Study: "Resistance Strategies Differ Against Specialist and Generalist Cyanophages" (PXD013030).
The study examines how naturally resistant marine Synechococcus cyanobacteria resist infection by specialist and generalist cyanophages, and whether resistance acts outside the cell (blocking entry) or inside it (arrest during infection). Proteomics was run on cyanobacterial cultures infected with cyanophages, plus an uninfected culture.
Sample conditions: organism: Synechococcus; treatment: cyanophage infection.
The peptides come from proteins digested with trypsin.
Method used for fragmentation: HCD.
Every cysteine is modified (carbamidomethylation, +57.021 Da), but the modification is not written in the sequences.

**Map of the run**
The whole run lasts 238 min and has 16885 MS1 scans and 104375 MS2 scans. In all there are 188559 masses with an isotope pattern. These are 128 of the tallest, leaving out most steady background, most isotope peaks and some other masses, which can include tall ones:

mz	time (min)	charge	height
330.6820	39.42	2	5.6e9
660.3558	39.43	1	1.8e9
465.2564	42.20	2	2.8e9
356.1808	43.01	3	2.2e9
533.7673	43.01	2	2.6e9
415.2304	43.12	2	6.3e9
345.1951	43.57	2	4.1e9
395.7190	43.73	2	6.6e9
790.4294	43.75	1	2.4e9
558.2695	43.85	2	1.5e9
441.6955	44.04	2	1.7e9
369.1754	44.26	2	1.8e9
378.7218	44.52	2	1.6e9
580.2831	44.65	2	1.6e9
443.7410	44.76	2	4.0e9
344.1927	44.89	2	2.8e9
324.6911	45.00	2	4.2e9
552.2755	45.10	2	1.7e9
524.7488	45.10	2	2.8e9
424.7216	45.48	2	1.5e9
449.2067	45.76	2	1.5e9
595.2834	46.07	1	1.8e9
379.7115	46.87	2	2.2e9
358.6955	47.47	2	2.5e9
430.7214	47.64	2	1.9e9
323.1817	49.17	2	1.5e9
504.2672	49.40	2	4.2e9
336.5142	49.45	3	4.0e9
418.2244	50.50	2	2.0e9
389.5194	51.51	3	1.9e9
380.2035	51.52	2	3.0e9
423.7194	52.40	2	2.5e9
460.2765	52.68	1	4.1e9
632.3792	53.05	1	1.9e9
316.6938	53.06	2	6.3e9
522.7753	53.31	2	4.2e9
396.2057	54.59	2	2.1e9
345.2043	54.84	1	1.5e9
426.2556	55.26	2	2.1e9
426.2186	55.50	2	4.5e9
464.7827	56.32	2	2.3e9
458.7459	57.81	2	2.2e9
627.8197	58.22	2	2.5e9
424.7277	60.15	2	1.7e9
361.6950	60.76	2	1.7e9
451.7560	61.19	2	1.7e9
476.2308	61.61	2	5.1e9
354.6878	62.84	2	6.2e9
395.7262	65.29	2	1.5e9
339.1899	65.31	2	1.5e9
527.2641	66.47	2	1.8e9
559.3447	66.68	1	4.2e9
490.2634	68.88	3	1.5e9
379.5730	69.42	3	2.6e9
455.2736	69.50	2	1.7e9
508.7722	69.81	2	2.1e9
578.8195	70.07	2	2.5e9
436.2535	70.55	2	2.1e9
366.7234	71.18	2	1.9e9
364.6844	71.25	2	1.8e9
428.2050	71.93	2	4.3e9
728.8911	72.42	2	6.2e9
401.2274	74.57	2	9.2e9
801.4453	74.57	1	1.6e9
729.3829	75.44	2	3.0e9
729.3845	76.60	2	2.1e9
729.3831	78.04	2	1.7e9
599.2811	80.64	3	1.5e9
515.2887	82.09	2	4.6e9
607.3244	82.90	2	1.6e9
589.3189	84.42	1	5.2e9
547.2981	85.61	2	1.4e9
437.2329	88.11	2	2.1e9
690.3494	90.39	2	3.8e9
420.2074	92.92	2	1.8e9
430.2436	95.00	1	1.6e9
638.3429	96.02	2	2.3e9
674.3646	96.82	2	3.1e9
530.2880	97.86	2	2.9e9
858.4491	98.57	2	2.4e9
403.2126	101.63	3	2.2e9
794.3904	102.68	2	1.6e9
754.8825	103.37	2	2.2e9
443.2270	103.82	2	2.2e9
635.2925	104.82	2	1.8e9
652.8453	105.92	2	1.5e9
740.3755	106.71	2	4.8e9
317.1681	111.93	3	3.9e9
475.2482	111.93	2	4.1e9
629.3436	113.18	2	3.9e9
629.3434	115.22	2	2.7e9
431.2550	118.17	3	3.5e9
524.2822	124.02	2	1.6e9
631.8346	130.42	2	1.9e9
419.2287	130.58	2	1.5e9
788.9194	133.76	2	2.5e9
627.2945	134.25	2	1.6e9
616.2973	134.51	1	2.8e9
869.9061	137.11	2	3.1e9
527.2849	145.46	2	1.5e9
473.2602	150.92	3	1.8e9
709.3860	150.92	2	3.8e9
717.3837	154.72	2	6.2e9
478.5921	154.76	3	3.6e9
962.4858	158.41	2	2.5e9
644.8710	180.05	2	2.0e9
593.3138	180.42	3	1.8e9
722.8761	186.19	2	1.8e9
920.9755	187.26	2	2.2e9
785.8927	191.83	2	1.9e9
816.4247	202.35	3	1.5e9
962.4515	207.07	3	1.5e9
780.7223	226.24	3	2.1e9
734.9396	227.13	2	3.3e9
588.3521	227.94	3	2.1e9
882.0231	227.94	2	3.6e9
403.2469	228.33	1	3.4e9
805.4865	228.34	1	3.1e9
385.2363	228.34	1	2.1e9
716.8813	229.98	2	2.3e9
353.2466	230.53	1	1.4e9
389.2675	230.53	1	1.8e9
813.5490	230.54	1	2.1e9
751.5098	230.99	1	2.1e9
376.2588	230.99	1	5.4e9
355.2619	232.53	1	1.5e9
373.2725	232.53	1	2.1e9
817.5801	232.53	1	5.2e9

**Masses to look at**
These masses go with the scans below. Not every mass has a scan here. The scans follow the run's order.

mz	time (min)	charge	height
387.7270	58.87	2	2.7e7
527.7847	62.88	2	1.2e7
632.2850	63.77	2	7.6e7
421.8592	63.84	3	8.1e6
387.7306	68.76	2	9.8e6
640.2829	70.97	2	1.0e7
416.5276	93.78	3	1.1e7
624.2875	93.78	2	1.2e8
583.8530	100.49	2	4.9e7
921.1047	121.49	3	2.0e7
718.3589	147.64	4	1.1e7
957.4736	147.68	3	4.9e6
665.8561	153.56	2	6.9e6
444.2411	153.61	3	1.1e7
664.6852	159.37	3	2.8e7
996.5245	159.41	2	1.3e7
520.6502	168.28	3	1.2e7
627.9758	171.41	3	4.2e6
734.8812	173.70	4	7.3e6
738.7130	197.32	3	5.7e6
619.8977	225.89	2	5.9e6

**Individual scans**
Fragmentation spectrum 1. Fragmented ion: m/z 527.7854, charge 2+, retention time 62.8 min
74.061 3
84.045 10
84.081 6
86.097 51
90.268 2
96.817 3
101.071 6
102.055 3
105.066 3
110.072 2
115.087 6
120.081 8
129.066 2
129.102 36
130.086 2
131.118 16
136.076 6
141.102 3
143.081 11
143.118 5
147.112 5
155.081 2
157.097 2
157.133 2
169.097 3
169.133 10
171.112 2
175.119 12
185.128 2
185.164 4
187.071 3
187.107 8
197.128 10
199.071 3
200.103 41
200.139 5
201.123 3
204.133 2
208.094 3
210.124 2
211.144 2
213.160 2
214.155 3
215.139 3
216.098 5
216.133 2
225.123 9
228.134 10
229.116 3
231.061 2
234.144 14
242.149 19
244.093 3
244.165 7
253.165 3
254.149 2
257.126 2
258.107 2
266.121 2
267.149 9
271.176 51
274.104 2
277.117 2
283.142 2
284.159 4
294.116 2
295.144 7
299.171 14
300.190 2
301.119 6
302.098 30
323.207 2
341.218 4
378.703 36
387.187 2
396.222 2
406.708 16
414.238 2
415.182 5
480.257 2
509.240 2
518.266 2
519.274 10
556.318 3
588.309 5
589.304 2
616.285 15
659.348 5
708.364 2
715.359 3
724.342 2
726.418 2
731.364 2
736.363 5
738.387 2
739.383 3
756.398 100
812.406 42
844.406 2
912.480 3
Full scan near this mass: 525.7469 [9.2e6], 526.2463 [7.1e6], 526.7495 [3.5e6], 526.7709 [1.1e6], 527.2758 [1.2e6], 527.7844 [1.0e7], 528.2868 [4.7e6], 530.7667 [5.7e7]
Proposed sequence: AAGVPAGNIER
Assignment confidence: 0.98
Alternative assignments: none found
Annotation: 84.045 -> imm E-H2O | 86.097 -> imm L/I | 102.055 -> imm E | 115.087 -> a2 | 143.081 -> b2 | 175.119 -> y1 | 200.103 -> b3 | 228.134 -> internal AGV | 254.149 -> internal GVP | 271.176 -> a4 | 299.171 -> b4 | 378.703 -> y7²⁺ | 396.222 -> b5 | 519.274 -> prec-NH3²⁺ | 588.309 -> y5 | 659.348 -> y6 | 738.387 -> y7-H2O | 756.398 -> y7 | 912.480 -> y9

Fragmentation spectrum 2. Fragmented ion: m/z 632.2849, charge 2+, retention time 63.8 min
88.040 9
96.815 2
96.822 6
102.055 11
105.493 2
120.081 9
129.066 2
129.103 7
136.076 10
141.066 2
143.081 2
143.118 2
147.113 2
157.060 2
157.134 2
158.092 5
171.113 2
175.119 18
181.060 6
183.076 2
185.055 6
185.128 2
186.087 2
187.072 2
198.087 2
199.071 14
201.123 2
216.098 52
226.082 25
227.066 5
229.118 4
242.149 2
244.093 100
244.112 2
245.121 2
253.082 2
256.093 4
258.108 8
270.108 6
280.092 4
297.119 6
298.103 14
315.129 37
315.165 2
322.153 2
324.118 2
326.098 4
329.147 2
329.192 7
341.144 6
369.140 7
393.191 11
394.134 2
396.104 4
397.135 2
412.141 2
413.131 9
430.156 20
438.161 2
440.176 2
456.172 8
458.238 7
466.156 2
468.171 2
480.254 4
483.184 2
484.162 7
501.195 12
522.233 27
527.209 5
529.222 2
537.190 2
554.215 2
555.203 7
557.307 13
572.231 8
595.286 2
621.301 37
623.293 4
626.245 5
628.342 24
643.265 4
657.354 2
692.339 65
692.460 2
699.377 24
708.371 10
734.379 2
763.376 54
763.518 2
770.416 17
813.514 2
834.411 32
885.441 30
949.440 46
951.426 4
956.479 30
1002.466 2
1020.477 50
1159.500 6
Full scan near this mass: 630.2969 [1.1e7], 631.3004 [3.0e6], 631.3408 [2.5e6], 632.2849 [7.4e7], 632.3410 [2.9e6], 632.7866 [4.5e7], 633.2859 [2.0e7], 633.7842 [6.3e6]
Proposed sequence: NEADAAAVEAM(ox)R
Assignment confidence: 0.99
Alternative assignments: none found
Annotation: 88.040 -> imm D | 102.055 -> imm E | 143.081 -> internal AA | 143.118 -> internal AV-CO | 158.092 -> y1-NH3 | 171.113 -> internal AV | 175.119 -> y1 | 187.072 -> internal AD | 201.123 -> internal VE-CO | 216.098 -> a2 | 226.082 -> b2-H2O | 227.066 -> b2-NH3 | 229.118 -> internal VE | 242.149 -> internal AAV | 244.093 -> b2 | 258.108 -> internal ADA | 297.119 -> b3-H2O | 298.103 -> b3-NH3 | 315.129 -> b3 | 322.153 -> y2 | 329.147 -> internal ADAA | 329.192 -> y3-CH4SO | 393.191 -> y3 | 413.131 -> b4-NH3 | 430.156 -> b4 | 458.238 -> y4-CH4SO | 483.184 -> b5-H2O | 484.162 -> b5-NH3 | 501.195 -> b5 | 522.233 -> y4 | 554.215 -> b6-H2O | 555.203 -> b6-NH3 | 557.307 -> y5-CH4SO | 572.231 -> b6 | 621.301 -> y5 | 626.245 -> b7-NH3 | 628.342 -> y6-CH4SO | 643.265 -> b7 | 692.339 -> y6 | 699.377 -> y7-CH4SO | 763.376 -> y7 | 770.416 -> y8-CH4SO | 834.411 -> y8 | 885.441 -> y9-CH4SO | 949.440 -> y9 | 956.479 -> y10-CH4SO | 1002.466 -> y10-H2O | 1020.477 -> y10

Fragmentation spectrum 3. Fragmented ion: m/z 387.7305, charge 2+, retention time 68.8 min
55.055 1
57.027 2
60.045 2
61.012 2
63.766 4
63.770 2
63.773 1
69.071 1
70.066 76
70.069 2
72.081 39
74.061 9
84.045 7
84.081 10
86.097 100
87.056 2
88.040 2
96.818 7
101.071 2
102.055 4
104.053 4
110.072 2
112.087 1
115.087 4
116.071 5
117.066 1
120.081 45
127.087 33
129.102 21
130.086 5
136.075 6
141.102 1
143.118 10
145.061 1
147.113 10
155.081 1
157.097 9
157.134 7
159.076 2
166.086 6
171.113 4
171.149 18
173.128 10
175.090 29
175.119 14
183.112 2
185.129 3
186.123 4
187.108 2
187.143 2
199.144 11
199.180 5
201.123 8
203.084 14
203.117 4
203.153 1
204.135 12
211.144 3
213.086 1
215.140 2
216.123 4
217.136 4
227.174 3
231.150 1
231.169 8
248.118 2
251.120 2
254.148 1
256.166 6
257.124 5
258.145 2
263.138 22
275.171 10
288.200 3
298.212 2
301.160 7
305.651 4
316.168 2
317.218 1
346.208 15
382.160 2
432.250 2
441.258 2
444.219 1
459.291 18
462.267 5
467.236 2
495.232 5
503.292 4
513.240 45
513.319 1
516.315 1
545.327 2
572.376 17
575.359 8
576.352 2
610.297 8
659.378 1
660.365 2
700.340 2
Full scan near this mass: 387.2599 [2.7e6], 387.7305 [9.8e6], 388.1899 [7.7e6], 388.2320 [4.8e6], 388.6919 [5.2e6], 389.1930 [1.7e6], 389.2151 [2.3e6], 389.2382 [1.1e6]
Proposed sequence: AMILAAGK
Assignment confidence: 0.99
Alternative assignments: none found
Annotation: 84.081 -> imm K-NH3 | 86.097 -> imm L/I | 104.053 -> imm M | 129.102 -> y1-H2O | 130.086 -> y1-NH3 | 147.113 -> y1 | 175.090 -> a2 | 186.123 -> y2-H2O | 187.108 -> y2-NH3 | 203.084 -> b2 | 204.135 -> y2 | 256.166 -> internal LAA | 258.145 -> y3-NH3 | 275.171 -> y3 | 298.212 -> internal ILA | 316.168 -> b3 | 346.208 -> y4 | 459.291 -> y5 | 572.376 -> y6

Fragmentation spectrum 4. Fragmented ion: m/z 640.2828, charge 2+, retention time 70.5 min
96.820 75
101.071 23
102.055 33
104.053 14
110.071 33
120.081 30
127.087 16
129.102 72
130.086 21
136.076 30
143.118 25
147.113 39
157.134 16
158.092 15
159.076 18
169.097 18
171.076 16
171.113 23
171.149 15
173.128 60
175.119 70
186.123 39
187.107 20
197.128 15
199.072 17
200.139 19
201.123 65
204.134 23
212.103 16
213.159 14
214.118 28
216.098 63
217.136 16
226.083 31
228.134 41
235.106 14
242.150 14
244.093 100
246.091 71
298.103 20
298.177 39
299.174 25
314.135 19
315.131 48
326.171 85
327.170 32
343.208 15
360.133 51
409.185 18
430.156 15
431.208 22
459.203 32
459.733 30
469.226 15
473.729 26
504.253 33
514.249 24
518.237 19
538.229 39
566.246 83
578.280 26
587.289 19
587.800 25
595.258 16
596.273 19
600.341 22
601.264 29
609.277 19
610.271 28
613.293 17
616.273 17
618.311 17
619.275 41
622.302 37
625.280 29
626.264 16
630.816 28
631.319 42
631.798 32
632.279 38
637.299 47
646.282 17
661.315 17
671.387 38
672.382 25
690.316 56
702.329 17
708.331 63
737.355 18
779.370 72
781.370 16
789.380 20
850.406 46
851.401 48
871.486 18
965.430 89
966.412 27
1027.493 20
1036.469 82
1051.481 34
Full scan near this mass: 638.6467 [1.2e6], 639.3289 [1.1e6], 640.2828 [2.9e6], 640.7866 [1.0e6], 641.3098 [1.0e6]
Against scan 2, the neutral mass is about 16.00 Da heavier. The peaks in common include that scan's b2, b3, b4 and y1. Moved by the same mass: scan 2's y3 to 409.185, y4 to 538.229, y5 to 637.299, y6 to 708.331, y7 to 779.370.
Proposed sequence: NEADAAAVEAM(diox)R
Assignment confidence: 0.85
Alternative assignments: none found
Annotation: 102.055 -> imm E | 104.053 -> imm M | 158.092 -> y1-NH3 | 175.119 -> y1 | 214.118 -> internal AAA | 216.098 -> a2 | 226.083 -> b2-H2O | 242.150 -> internal AAV | 244.093 -> b2 | 298.103 -> b3-NH3 | 315.131 -> b3 | 409.185 -> y3 | 430.156 -> b4 | 538.229 -> y4 | 637.299 -> y5 | 690.316 -> y6-H2O | 708.331 -> y6 | 779.370 -> y7 | 850.406 -> y8 | 965.430 -> y9 | 1036.469 -> y10

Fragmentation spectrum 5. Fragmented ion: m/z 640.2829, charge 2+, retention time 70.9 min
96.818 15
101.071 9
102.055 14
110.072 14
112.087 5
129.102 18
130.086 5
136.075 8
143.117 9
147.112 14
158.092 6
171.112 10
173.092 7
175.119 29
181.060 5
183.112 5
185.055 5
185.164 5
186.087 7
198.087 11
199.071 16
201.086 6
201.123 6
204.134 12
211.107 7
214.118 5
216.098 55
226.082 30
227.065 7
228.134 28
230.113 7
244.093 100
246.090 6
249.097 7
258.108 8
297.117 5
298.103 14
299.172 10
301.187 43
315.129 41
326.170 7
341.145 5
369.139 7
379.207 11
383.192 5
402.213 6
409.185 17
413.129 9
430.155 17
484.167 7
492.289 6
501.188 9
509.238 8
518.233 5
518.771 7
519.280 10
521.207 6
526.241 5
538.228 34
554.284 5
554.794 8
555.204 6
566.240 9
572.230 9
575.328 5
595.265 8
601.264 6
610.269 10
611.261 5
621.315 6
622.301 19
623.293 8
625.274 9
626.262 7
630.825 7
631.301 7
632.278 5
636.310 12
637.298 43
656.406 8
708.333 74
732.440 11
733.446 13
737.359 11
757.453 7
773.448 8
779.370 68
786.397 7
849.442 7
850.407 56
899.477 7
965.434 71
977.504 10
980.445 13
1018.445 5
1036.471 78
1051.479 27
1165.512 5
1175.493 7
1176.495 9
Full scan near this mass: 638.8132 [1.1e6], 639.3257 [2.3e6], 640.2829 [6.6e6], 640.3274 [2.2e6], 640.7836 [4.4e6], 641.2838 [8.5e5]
Same precursor as scan 4 and at about the same time. The peaks in common include scan 4's y3, y4, y5, y6, y7, y8, y9 and y10.
Proposed sequence: NEADAAAVEAM(diox)R
Assignment confidence: 0.90
Alternative assignments: none found
Annotation: 102.055 -> imm E | 112.087 -> imm R-NH3 | 143.117 -> internal AV-CO | 158.092 -> y1-NH3 | 171.112 -> internal AV | 173.092 -> internal EA-CO | 175.119 -> y1 | 201.086 -> internal EA | 214.118 -> internal AAA | 216.098 -> a2 | 226.082 -> b2-H2O | 227.065 -> b2-NH3 | 244.093 -> b2 | 258.108 -> internal ADA | 297.117 -> b3-H2O | 298.103 -> b3-NH3 | 315.129 -> b3 | 409.185 -> y3 | 413.129 -> b4-NH3 | 430.155 -> b4 | 484.167 -> b5-NH3 | 501.188 -> b5 | 538.228 -> y4 | 555.204 -> b6-NH3 | 572.230 -> b6 | 637.298 -> y5 | 708.333 -> y6 | 779.370 -> y7 | 850.407 -> y8 | 965.434 -> y9 | 1036.471 -> y10 | 1165.512 -> y11

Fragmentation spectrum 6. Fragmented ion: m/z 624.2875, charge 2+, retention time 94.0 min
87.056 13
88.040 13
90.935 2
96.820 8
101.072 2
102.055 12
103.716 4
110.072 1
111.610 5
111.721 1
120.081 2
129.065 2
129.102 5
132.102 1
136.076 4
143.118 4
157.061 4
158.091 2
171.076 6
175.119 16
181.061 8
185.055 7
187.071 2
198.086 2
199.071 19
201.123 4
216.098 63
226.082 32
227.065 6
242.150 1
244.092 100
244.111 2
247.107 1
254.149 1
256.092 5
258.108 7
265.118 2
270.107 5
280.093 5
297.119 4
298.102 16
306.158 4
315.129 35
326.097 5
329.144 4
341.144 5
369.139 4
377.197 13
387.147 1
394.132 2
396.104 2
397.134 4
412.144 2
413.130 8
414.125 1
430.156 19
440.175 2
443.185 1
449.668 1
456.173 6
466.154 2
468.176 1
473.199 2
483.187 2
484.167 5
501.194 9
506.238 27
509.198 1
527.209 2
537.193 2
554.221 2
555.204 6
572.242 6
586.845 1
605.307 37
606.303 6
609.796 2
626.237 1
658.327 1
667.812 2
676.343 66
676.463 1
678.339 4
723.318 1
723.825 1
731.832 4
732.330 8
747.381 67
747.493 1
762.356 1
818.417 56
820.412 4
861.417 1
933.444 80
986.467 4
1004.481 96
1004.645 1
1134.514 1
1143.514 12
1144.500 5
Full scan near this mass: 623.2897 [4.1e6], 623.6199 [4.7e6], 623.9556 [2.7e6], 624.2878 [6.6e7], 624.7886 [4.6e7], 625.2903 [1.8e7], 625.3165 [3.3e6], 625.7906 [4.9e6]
Against scan 2, this peptide measures about 15.99 Da lighter. The peaks in common include scan 2's b2, b3, b4, b5 and y1. Shifted by that mass: that scan's y2 to 306.158, y3 to 377.197, y4 to 506.238, y5 to 605.307, y6 to 676.343.
Proposed sequence: NEADAAAVEAMR
Assignment confidence: 0.99
Alternative assignments: none found
Annotation: 87.056 -> a1 | 88.040 -> imm D | 102.055 -> imm E | 158.091 -> y1-NH3 | 175.119 -> y1 | 187.071 -> internal AD | 216.098 -> a2 | 226.082 -> b2-H2O | 227.065 -> b2-NH3 | 242.150 -> internal AAV | 244.092 -> b2 | 258.108 -> internal ADA | 297.119 -> b3-H2O | 298.102 -> b3-NH3 | 306.158 -> y2 | 315.129 -> b3 | 329.144 -> internal ADAA | 377.197 -> y3 | 387.147 -> internal EADA | 412.144 -> b4-H2O | 413.130 -> b4-NH3 | 430.156 -> b4 | 473.199 -> a5 | 483.187 -> b5-H2O | 484.167 -> b5-NH3 | 501.194 -> b5 | 506.238 -> y4 | 554.221 -> b6-H2O | 555.204 -> b6-NH3 | 605.307 -> y5 | 626.237 -> b7-NH3 | 658.327 -> y6-H2O | 676.343 -> y6 | 747.381 -> y7 | 818.417 -> y8 | 933.444 -> y9 | 986.467 -> y10-H2O | 1004.481 -> y10

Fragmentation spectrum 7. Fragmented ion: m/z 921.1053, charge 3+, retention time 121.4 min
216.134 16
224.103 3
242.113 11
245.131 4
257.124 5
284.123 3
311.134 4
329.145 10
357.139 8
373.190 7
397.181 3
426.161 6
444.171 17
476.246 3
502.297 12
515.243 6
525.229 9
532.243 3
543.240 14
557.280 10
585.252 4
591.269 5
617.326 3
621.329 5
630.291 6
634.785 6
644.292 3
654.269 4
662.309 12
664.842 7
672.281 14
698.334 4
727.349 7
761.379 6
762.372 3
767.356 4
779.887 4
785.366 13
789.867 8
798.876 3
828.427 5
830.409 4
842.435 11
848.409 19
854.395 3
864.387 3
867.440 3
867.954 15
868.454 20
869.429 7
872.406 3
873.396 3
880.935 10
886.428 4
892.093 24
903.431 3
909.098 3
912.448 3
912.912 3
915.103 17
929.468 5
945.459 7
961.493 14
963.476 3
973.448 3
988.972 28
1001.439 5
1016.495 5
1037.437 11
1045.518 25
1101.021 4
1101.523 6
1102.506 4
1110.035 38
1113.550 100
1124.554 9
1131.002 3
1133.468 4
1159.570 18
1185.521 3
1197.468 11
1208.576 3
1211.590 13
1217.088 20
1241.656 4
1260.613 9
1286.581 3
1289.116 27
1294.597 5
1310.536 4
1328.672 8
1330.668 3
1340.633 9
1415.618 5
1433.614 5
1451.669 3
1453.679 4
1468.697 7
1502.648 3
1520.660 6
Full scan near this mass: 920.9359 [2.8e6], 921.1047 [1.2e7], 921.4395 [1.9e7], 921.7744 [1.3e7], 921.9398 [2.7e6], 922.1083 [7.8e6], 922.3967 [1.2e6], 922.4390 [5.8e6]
Proposed sequence: SPGSDVELSETTTESKPSSPQDLVDR
Assignment confidence: 0.98
Alternative assignments: none found
Annotation: 216.134 -> internal SK | 224.103 -> b3-H2O | 242.113 -> b3 | 311.134 -> b4-H2O | 329.145 -> b4 | 357.139 -> internal PGSD | 373.190 -> y6²⁺ | 426.161 -> b5-H2O | 444.171 -> b5 | 502.297 -> y4 | 515.243 -> a6 | 525.229 -> b6-H2O | 543.240 -> b6 | 557.280 -> y10²⁺ | 585.252 -> internal PGSDVE | 617.326 -> y5 | 621.329 -> y11²⁺ | 644.292 -> a7 | 654.269 -> b7-H2O | 664.842 -> y12²⁺ | 672.281 -> b7 | 767.356 -> b8-H2O | 779.887 -> y14²⁺ | 785.366 -> b8 | 830.409 -> y15²⁺ | 842.435 -> y7 | 854.395 -> b9-H2O | 872.406 -> b9 | 873.396 -> b17²⁺ | 880.935 -> y16²⁺ | 892.093 -> y25³⁺ | 912.448 -> y8-NH3 | 915.103 -> prec-H2O³⁺ | 929.468 -> y8 | 945.459 -> y17²⁺ | 973.448 -> a10 | 988.972 -> y18²⁺ | 1001.439 -> b10 | 1016.495 -> y9 | 1045.518 -> y19²⁺ | 1101.021 -> y20-H2O²⁺ | 1101.523 -> y20-NH3²⁺ | 1110.035 -> y20²⁺ | 1113.550 -> y10 | 1159.570 -> y21²⁺ | 1185.521 -> b12-H2O | 1208.576 -> y22-NH3²⁺ | 1217.088 -> y22²⁺ | 1241.656 -> y11 | 1260.613 -> y23²⁺ | 1286.581 -> b13-H2O | 1289.116 -> y24²⁺ | 1328.672 -> y12 | 1415.618 -> b14-H2O | 1433.614 -> b14 | 1502.648 -> b15-H2O | 1520.660 -> b15
Another precursor seems to contribute: MIQQESYLSVADNSGAK/2 at m/z 920.94, with 245.131 -> b2 | 476.246 -> y5 | 591.269 -> y6 | 630.291 -> b5 | 662.309 -> y7 | 761.379 -> y8 | 848.409 -> y9 | 961.493 -> y10 | 1124.554 -> y11 | 1211.590 -> y12 | 1340.633 -> y13 | 1468.697 -> y14

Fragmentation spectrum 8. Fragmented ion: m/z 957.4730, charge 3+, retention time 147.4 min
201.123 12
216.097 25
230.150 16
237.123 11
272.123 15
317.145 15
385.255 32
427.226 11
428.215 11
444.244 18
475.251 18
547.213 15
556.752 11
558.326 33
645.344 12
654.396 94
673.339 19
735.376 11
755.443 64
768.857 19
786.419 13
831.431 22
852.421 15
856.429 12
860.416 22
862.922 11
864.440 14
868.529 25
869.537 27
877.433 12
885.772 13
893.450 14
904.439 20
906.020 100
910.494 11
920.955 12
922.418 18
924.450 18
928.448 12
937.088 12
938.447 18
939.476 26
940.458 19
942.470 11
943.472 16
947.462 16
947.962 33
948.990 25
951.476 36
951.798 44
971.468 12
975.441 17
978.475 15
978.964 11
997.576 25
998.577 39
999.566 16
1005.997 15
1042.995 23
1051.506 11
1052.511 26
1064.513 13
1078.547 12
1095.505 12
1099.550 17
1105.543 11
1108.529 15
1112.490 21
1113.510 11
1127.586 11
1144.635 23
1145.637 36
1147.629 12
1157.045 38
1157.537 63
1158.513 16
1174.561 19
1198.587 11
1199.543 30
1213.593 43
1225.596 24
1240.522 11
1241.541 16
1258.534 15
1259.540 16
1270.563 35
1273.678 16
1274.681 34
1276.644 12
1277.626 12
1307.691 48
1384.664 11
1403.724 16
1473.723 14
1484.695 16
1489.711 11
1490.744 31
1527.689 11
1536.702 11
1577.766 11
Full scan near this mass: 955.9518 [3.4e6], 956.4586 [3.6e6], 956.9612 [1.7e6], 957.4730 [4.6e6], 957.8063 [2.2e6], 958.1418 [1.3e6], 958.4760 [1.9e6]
Proposed sequence: TNTKIDIEDSGIVTIASHDGAAADEAQK
Assignment confidence: 0.99
Alternative assignments: none found
Annotation: 216.097 -> b2 | 317.145 -> b3 | 427.226 -> b4-H2O | 428.215 -> b4-NH3 | 475.251 -> y4 | 556.752 -> y11²⁺ | 558.326 -> b5 | 673.339 -> b6 | 735.376 -> b14-H2O²⁺ | 860.416 -> y9 | 877.433 -> y18²⁺ | 885.772 -> y26³⁺ | 920.955 -> y19²⁺ | 939.476 -> b18-H2O²⁺ | 951.476 -> prec-H2O³⁺ | 951.798 -> prec-NH3³⁺ | 975.441 -> y10 | 978.475 -> y20²⁺ | 1005.997 -> b19²⁺ | 1042.995 -> y21²⁺ | 1099.550 -> y22²⁺ | 1105.543 -> b22²⁺ | 1112.490 -> y11 | 1157.045 -> y23²⁺ | 1157.537 -> b11-NH3 | 1174.561 -> b11 | 1198.587 -> b24²⁺ | 1199.543 -> y12 | 1213.593 -> y24²⁺ | 1270.563 -> y13 | 1277.626 -> y25²⁺ | 1484.695 -> y15

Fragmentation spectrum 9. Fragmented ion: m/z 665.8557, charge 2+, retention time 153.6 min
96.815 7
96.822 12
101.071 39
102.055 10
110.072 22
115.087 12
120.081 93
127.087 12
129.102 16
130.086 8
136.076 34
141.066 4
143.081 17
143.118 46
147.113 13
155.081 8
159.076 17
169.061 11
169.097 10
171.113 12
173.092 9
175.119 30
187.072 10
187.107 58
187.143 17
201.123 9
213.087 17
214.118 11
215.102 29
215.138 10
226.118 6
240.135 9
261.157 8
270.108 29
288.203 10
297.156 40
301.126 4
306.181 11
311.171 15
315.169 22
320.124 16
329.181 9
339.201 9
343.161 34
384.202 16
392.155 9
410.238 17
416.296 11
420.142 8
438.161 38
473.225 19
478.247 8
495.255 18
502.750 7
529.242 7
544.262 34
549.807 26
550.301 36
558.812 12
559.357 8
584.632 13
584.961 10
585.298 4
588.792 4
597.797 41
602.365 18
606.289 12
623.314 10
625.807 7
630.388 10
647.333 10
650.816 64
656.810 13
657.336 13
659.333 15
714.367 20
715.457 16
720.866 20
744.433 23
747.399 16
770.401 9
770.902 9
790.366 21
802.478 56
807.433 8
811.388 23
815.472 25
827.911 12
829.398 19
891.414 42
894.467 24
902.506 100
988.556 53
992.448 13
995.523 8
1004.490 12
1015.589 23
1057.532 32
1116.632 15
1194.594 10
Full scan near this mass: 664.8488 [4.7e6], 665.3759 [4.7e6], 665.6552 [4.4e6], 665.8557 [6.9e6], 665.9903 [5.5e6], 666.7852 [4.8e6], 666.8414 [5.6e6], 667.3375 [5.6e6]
Proposed sequence: DVQWSLADLKR
Assignment confidence: 0.90
Alternative assignments: none found
Annotation: 101.071 -> imm Q | 175.119 -> y1 | 187.107 -> a2 | 215.102 -> b2 | 315.169 -> a3 | 343.161 -> b3 | 416.296 -> y3 | 529.242 -> b4 | 549.807 -> y9-H2O²⁺ | 550.301 -> y9-NH3²⁺ | 558.812 -> y9²⁺ | 602.365 -> y5 | 657.336 -> prec-NH3²⁺ | 802.478 -> y7 | 988.556 -> y8

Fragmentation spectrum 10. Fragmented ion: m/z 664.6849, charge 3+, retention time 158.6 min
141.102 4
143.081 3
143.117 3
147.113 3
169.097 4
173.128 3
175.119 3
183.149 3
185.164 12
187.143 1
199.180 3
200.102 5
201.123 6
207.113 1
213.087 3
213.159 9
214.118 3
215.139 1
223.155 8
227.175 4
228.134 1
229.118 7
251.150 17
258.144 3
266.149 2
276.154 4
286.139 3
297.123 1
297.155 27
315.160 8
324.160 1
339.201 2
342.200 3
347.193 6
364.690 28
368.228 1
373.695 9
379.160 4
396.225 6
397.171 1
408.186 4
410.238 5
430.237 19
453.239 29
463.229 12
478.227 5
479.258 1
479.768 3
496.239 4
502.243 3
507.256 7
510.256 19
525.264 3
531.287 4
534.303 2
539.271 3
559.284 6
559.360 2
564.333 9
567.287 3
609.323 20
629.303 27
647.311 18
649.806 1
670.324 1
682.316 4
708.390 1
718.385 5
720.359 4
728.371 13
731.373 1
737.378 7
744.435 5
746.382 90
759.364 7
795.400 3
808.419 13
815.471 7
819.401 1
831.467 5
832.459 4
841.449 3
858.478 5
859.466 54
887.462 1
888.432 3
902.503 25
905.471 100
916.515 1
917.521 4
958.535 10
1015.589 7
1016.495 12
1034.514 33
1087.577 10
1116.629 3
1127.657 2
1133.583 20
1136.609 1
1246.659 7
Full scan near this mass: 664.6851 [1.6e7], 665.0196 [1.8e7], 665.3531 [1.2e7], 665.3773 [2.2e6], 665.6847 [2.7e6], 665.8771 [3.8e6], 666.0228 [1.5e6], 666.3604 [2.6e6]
Proposed sequence: HLPDPSVLVEPAQVYAEK
Assignment confidence: 0.99
Alternative assignments: none found
Annotation: 141.102 -> internal PA-CO | 147.113 -> y1 | 169.097 -> internal PA | 185.164 -> internal VL-CO | 200.102 -> internal AQ | 201.123 -> internal VE-CO | 213.087 -> internal PD | 213.159 -> internal VL | 223.155 -> a2 | 228.134 -> internal QV | 229.118 -> internal VE | 251.150 -> b2 | 258.144 -> y2-H2O | 276.154 -> y2 | 297.155 -> internal PAQ | 324.160 -> b6²⁺ | 342.200 -> internal LVE | 347.193 -> y3 | 364.690 -> b7-H2O²⁺ | 373.695 -> b7²⁺ | 396.225 -> internal PAQV | 397.171 -> internal PDPS | 430.237 -> b8²⁺ | 453.239 -> y8²⁺ | 463.229 -> b4 | 479.768 -> b9²⁺ | 496.239 -> internal PDPSV | 510.256 -> y4 | 559.284 -> internal PAQVY | 609.323 -> y5 | 629.303 -> b6-H2O | 647.311 -> b6 | 718.385 -> a7 | 720.359 -> y6-NH3 | 728.371 -> b7-H2O | 737.378 -> y6 | 746.382 -> b7 | 808.419 -> y7 | 831.467 -> a8 | 841.449 -> b8-H2O | 859.466 -> b8 | 887.462 -> y8-H2O | 905.471 -> y8 | 958.535 -> b9 | 1016.495 -> y9-H2O | 1034.514 -> y9 | 1087.577 -> b10 | 1133.583 -> y10 | 1246.659 -> y11

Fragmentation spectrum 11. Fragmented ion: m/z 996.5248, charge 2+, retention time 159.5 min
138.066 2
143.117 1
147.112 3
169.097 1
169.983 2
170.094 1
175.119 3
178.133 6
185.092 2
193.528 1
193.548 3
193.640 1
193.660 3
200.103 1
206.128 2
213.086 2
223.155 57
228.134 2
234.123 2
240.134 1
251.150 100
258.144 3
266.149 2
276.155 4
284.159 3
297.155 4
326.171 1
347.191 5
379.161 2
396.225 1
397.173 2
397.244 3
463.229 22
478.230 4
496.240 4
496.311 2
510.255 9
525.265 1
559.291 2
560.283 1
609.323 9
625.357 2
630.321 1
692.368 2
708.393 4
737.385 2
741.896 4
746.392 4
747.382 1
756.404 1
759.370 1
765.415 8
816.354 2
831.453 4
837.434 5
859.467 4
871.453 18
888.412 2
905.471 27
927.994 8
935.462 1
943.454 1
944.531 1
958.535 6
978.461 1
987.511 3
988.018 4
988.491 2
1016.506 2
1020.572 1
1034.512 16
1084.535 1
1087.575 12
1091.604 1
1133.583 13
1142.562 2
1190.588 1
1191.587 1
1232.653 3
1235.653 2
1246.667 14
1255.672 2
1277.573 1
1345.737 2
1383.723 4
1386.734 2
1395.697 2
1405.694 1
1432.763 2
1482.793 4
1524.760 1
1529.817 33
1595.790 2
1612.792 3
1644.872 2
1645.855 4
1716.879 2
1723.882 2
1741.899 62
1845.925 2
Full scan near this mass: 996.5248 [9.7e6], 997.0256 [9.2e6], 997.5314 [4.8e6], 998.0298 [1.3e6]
Same neutral mass as scan 10, in a different charge state. Shared peaks include that scan's y3, y4, y5, y6, y8, y9, y10 and y11.
Proposed sequence: HLPDPSVLVEPAQVYAEK
Assignment confidence: 0.99
Alternative assignments: none found
Annotation: 147.112 -> y1 | 169.097 -> internal PA | 185.092 -> internal PS | 200.103 -> internal AQ | 213.086 -> internal PD | 223.155 -> a2 | 228.134 -> internal QV | 251.150 -> b2 | 258.144 -> y2-H2O | 266.149 -> internal PSV-H2O | 276.155 -> y2 | 284.159 -> internal PSV | 297.155 -> internal PAQ | 326.171 -> internal LPD | 347.191 -> y3 | 396.225 -> internal PAQV | 397.173 -> internal PDPS | 397.244 -> internal PSVL | 463.229 -> b4 | 496.240 -> internal PDPSV | 496.311 -> internal PSVLV | 510.255 -> y4 | 559.291 -> internal PAQVY | 560.283 -> b5 | 609.323 -> y5 | 625.357 -> internal PSVLVE | 630.321 -> internal PAQVYA | 692.368 -> b13²⁺ | 737.385 -> y6 | 741.896 -> b14²⁺ | 756.404 -> y14-H2O²⁺ | 765.415 -> y14²⁺ | 859.467 -> b8 | 871.453 -> y16²⁺ | 905.471 -> y8 | 927.994 -> y17²⁺ | 958.535 -> b9 | 987.511 -> prec-H2O²⁺ | 988.018 -> prec-NH3²⁺ | 1016.506 -> y9-H2O | 1034.512 -> y9 | 1087.575 -> b10 | 1133.583 -> y10 | 1246.667 -> y11 | 1255.672 -> b12 | 1345.737 -> y12 | 1383.723 -> b13 | 1432.763 -> y13 | 1482.793 -> b14 | 1529.817 -> y14 | 1645.855 -> b15 | 1716.879 -> b16 | 1723.882 -> y16-H2O | 1741.899 -> y16 | 1845.925 -> b17

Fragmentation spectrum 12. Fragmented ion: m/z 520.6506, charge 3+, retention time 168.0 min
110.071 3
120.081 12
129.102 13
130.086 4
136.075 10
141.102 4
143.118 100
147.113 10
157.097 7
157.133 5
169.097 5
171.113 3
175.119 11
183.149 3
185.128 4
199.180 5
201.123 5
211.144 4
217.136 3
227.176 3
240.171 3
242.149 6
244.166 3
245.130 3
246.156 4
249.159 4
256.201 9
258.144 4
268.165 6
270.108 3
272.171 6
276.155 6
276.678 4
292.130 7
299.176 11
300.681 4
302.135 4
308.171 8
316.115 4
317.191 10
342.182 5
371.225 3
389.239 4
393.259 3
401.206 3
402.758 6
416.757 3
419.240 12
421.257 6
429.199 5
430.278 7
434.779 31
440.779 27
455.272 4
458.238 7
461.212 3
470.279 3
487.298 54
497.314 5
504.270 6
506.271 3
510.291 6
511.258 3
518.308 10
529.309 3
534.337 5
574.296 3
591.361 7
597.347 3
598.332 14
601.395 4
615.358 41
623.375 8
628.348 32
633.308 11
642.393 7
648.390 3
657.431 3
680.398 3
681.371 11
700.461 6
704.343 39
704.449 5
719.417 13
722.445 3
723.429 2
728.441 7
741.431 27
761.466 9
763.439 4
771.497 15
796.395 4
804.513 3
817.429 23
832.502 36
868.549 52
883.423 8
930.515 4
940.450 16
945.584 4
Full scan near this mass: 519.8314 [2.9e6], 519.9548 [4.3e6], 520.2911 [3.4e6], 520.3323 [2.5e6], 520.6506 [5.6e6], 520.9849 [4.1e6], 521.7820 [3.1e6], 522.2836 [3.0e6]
Proposed sequence: LGHIIGIGAIQGLAAR
Assignment confidence: 0.99
Alternative assignments: none found
Annotation: 110.071 -> imm H | 143.118 -> a2 | 171.113 -> b2 | 175.119 -> y1 | 242.149 -> internal IGA | 246.156 -> y2 | 308.171 -> b3 | 317.191 -> y3 | 393.259 -> a4 | 416.757 -> b9²⁺ | 421.257 -> b4 | 430.278 -> y4 | 487.298 -> y5 | 534.337 -> b5 | 591.361 -> b6 | 598.332 -> y6-NH3 | 615.358 -> y6 | 704.449 -> b7 | 728.441 -> y7 | 761.466 -> b8 | 804.513 -> a9 | 832.502 -> b9 | 945.584 -> b10

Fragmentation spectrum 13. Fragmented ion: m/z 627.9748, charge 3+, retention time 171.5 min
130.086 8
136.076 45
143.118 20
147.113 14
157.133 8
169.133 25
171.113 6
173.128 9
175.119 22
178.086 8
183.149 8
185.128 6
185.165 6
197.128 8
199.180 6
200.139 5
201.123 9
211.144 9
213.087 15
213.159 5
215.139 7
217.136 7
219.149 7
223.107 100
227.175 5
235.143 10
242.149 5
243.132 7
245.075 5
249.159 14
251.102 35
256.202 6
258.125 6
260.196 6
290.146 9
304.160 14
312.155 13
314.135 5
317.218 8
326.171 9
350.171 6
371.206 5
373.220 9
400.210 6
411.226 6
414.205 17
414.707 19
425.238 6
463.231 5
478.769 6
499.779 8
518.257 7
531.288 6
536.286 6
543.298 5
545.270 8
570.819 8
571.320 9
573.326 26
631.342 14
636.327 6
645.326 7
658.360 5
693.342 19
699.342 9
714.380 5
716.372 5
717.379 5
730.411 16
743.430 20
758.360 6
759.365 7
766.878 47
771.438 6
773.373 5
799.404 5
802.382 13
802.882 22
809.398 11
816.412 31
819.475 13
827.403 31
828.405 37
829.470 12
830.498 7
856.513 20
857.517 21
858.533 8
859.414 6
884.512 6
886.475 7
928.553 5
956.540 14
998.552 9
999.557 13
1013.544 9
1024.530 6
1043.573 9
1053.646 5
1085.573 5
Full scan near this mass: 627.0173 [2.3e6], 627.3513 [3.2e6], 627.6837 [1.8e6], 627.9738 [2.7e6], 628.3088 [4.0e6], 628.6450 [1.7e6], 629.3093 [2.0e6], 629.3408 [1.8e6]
Proposed sequence: SYVFNDAEHGANLFGLK
Assignment confidence: 0.99
Alternative assignments: none found
Annotation: 130.086 -> y1-NH3 | 136.076 -> imm Y | 147.113 -> y1 | 223.107 -> a2 | 251.102 -> b2 | 260.196 -> y2 | 317.218 -> y3 | 350.171 -> b3 | 373.220 -> y7-NH3²⁺ | 478.769 -> y9²⁺ | 636.327 -> y12²⁺ | 693.342 -> y13²⁺ | 758.360 -> y14-NH3²⁺ | 766.878 -> y14²⁺ | 816.412 -> y15²⁺ | 819.475 -> y8 | 1085.573 -> y10

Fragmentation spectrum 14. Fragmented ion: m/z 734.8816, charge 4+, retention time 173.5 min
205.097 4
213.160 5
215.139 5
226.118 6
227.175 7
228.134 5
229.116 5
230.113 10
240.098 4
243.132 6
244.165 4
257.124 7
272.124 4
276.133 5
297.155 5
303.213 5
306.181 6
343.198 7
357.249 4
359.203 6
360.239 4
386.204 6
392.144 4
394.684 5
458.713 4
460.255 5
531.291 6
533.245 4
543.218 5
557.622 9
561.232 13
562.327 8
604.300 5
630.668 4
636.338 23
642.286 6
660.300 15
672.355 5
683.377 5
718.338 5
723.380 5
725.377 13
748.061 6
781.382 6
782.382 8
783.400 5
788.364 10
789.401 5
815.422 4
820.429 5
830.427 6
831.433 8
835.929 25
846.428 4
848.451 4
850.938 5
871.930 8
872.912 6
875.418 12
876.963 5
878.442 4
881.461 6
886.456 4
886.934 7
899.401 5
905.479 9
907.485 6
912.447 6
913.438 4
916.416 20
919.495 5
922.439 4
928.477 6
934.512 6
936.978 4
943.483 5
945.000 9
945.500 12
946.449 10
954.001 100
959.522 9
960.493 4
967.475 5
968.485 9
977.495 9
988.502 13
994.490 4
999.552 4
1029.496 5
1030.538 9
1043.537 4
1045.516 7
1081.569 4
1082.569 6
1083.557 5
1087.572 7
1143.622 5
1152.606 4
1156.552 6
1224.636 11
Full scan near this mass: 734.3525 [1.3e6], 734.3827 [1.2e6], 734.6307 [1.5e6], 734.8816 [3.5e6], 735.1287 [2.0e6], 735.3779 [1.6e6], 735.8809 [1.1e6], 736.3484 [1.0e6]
Proposed sequence: SACELVQQIPGGTLTGVHVISQETAPSR isolated at M+1
Assignment confidence: 0.99
Alternative assignments: none found
Annotation: 359.203 -> y3 | 531.291 -> y5 | 543.218 -> b5-H2O | 561.232 -> b5 | 604.300 -> y11-NH3²⁺ | 636.338 -> y19³⁺ | 642.286 -> b6-H2O | 660.300 -> b6 | 788.364 -> b7 | 848.451 -> y16²⁺ | 875.418 -> y8 | 876.963 -> y17²⁺ | 899.401 -> b8-NH3 | 905.479 -> y18²⁺ | 916.416 -> b8 | 945.000 -> y19-H2O²⁺ | 945.500 -> y19-H2O²⁺ iso1 | 954.001 -> y19²⁺ | 988.502 -> y9 | 1029.496 -> b9 | 1087.572 -> y10 | 1224.636 -> y11

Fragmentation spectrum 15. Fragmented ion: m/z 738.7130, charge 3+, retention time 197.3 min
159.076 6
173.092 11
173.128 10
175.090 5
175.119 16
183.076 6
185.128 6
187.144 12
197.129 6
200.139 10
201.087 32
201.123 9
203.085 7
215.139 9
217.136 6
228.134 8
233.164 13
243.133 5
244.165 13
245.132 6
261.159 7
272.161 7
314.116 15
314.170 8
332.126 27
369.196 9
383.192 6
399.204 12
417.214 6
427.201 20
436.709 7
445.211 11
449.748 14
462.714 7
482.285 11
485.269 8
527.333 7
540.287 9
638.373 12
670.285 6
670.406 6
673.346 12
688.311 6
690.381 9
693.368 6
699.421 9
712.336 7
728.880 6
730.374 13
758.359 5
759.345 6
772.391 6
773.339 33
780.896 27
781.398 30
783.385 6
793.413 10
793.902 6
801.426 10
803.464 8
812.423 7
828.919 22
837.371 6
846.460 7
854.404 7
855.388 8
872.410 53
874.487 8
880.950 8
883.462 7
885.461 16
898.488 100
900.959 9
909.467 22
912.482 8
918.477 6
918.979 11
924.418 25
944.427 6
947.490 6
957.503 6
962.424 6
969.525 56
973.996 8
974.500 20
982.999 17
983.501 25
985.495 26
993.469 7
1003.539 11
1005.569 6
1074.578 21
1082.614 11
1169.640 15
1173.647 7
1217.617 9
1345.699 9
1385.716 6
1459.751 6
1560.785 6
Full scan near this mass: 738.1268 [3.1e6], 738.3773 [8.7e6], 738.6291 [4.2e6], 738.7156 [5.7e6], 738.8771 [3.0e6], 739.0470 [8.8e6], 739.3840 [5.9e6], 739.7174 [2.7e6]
Proposed sequence: EAMLLAEASESIAPYGVIGHR
Assignment confidence: 0.99
Alternative assignments: none found
Annotation: 173.092 -> a2 | 175.119 -> y1 | 183.076 -> b2-H2O | 201.087 -> b2 | 272.161 -> internal SIA | 314.116 -> b3-H2O | 314.170 -> internal LAE | 332.126 -> b3 | 369.196 -> y3 | 417.214 -> a4 | 427.201 -> b4-H2O | 445.211 -> b4 | 449.748 -> y8²⁺ | 482.285 -> y4 | 485.269 -> y9²⁺ | 540.287 -> b5-H2O | 638.373 -> y6 | 693.368 -> y13²⁺ | 728.880 -> y14²⁺ | 828.919 -> y16²⁺ | 885.461 -> y17²⁺ | 898.488 -> y8 | 969.525 -> y9 | 1082.614 -> y10 | 1169.640 -> y11 | 1385.716 -> y13

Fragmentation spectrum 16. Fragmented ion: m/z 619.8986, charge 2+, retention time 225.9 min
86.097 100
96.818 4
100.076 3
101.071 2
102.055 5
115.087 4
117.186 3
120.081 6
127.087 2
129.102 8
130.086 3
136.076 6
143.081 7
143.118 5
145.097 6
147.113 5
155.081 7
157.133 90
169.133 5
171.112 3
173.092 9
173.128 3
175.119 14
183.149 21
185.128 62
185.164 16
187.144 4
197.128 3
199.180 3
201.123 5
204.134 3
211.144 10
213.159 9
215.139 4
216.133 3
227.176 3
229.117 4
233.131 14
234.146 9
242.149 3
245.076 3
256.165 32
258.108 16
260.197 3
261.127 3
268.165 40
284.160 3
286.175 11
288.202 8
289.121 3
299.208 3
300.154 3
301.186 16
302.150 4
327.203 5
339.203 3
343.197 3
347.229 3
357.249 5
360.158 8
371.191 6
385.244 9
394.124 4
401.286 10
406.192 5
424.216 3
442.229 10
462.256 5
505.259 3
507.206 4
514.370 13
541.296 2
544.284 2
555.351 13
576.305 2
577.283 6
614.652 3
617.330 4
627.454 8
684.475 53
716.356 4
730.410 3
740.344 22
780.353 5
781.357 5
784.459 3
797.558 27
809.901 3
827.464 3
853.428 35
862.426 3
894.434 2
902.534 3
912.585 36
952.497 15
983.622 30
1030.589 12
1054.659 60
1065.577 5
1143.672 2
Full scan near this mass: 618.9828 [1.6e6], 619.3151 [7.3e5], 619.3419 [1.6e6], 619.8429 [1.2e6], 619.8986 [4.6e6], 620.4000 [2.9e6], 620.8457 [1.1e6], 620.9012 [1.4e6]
Proposed sequence: AIAADLGLLLLR
Assignment confidence: 0.90
Alternative assignments: none found
Annotation: 86.097 -> imm L/I | 115.087 -> internal AA-CO | 143.081 -> internal AA | 143.118 -> internal LG-CO | 157.133 -> a2 | 171.112 -> internal LG | 175.119 -> y1 | 185.128 -> b2 | 199.180 -> internal LL-CO | 201.123 -> internal DL-CO | 227.176 -> internal LL | 229.117 -> internal DL | 256.165 -> b3 | 258.108 -> internal AAD | 288.202 -> y2 | 299.208 -> a4 | 300.154 -> internal ADL | 327.203 -> b4 | 371.191 -> internal IAAD | 401.286 -> y3 | 424.216 -> b5-H2O | 442.229 -> b5 | 514.370 -> y4 | 627.454 -> y5 | 684.475 -> y6 | 797.558 -> y7 | 912.585 -> y8 | 983.622 -> y9 | 1054.659 -> y10
Another precursor seems to contribute: ATLVIYDDLSK/2 at m/z 619.34, with 147.113 -> y1 | 173.092 -> b2 | 234.146 -> y2 | 286.175 -> b3 | 347.229 -> y3 | 385.244 -> b4 | 462.256 -> y4 | 577.283 -> y5 | 740.344 -> y6 | 853.428 -> y7 | 952.497 -> y8 | 1065.577 -> y9

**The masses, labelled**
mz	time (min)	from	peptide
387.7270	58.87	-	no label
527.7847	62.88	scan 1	AAGVPAGNIER
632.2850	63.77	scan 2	NEADAAAVEAM(ox)R
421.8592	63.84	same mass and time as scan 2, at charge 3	NEADAAAVEAM(ox)R
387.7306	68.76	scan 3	AMILAAGK
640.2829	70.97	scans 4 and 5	NEADAAAVEAM(diox)R
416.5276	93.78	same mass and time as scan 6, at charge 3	NEADAAAVEAMR
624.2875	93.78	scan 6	NEADAAAVEAMR
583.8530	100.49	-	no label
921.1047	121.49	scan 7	SPGSDVELSETTTESKPSSPQDLVDR
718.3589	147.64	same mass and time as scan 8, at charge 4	TNTKIDIEDSGIVTIASHDGAAADEAQK
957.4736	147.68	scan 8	TNTKIDIEDSGIVTIASHDGAAADEAQK
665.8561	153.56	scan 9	DVQWSLADLKR
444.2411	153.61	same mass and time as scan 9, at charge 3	DVQWSLADLKR
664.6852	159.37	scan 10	HLPDPSVLVEPAQVYAEK
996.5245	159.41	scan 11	HLPDPSVLVEPAQVYAEK
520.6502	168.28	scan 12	LGHIIGIGAIQGLAAR
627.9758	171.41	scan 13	SYVFNDAEHGANLFGLK
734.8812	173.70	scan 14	SACELVQQIPGGTLTGVHVISQETAPSR isolated at M+1
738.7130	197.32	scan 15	EAMLLAEASESIAPYGVIGHR
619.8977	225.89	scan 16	AIAADLGLLLLR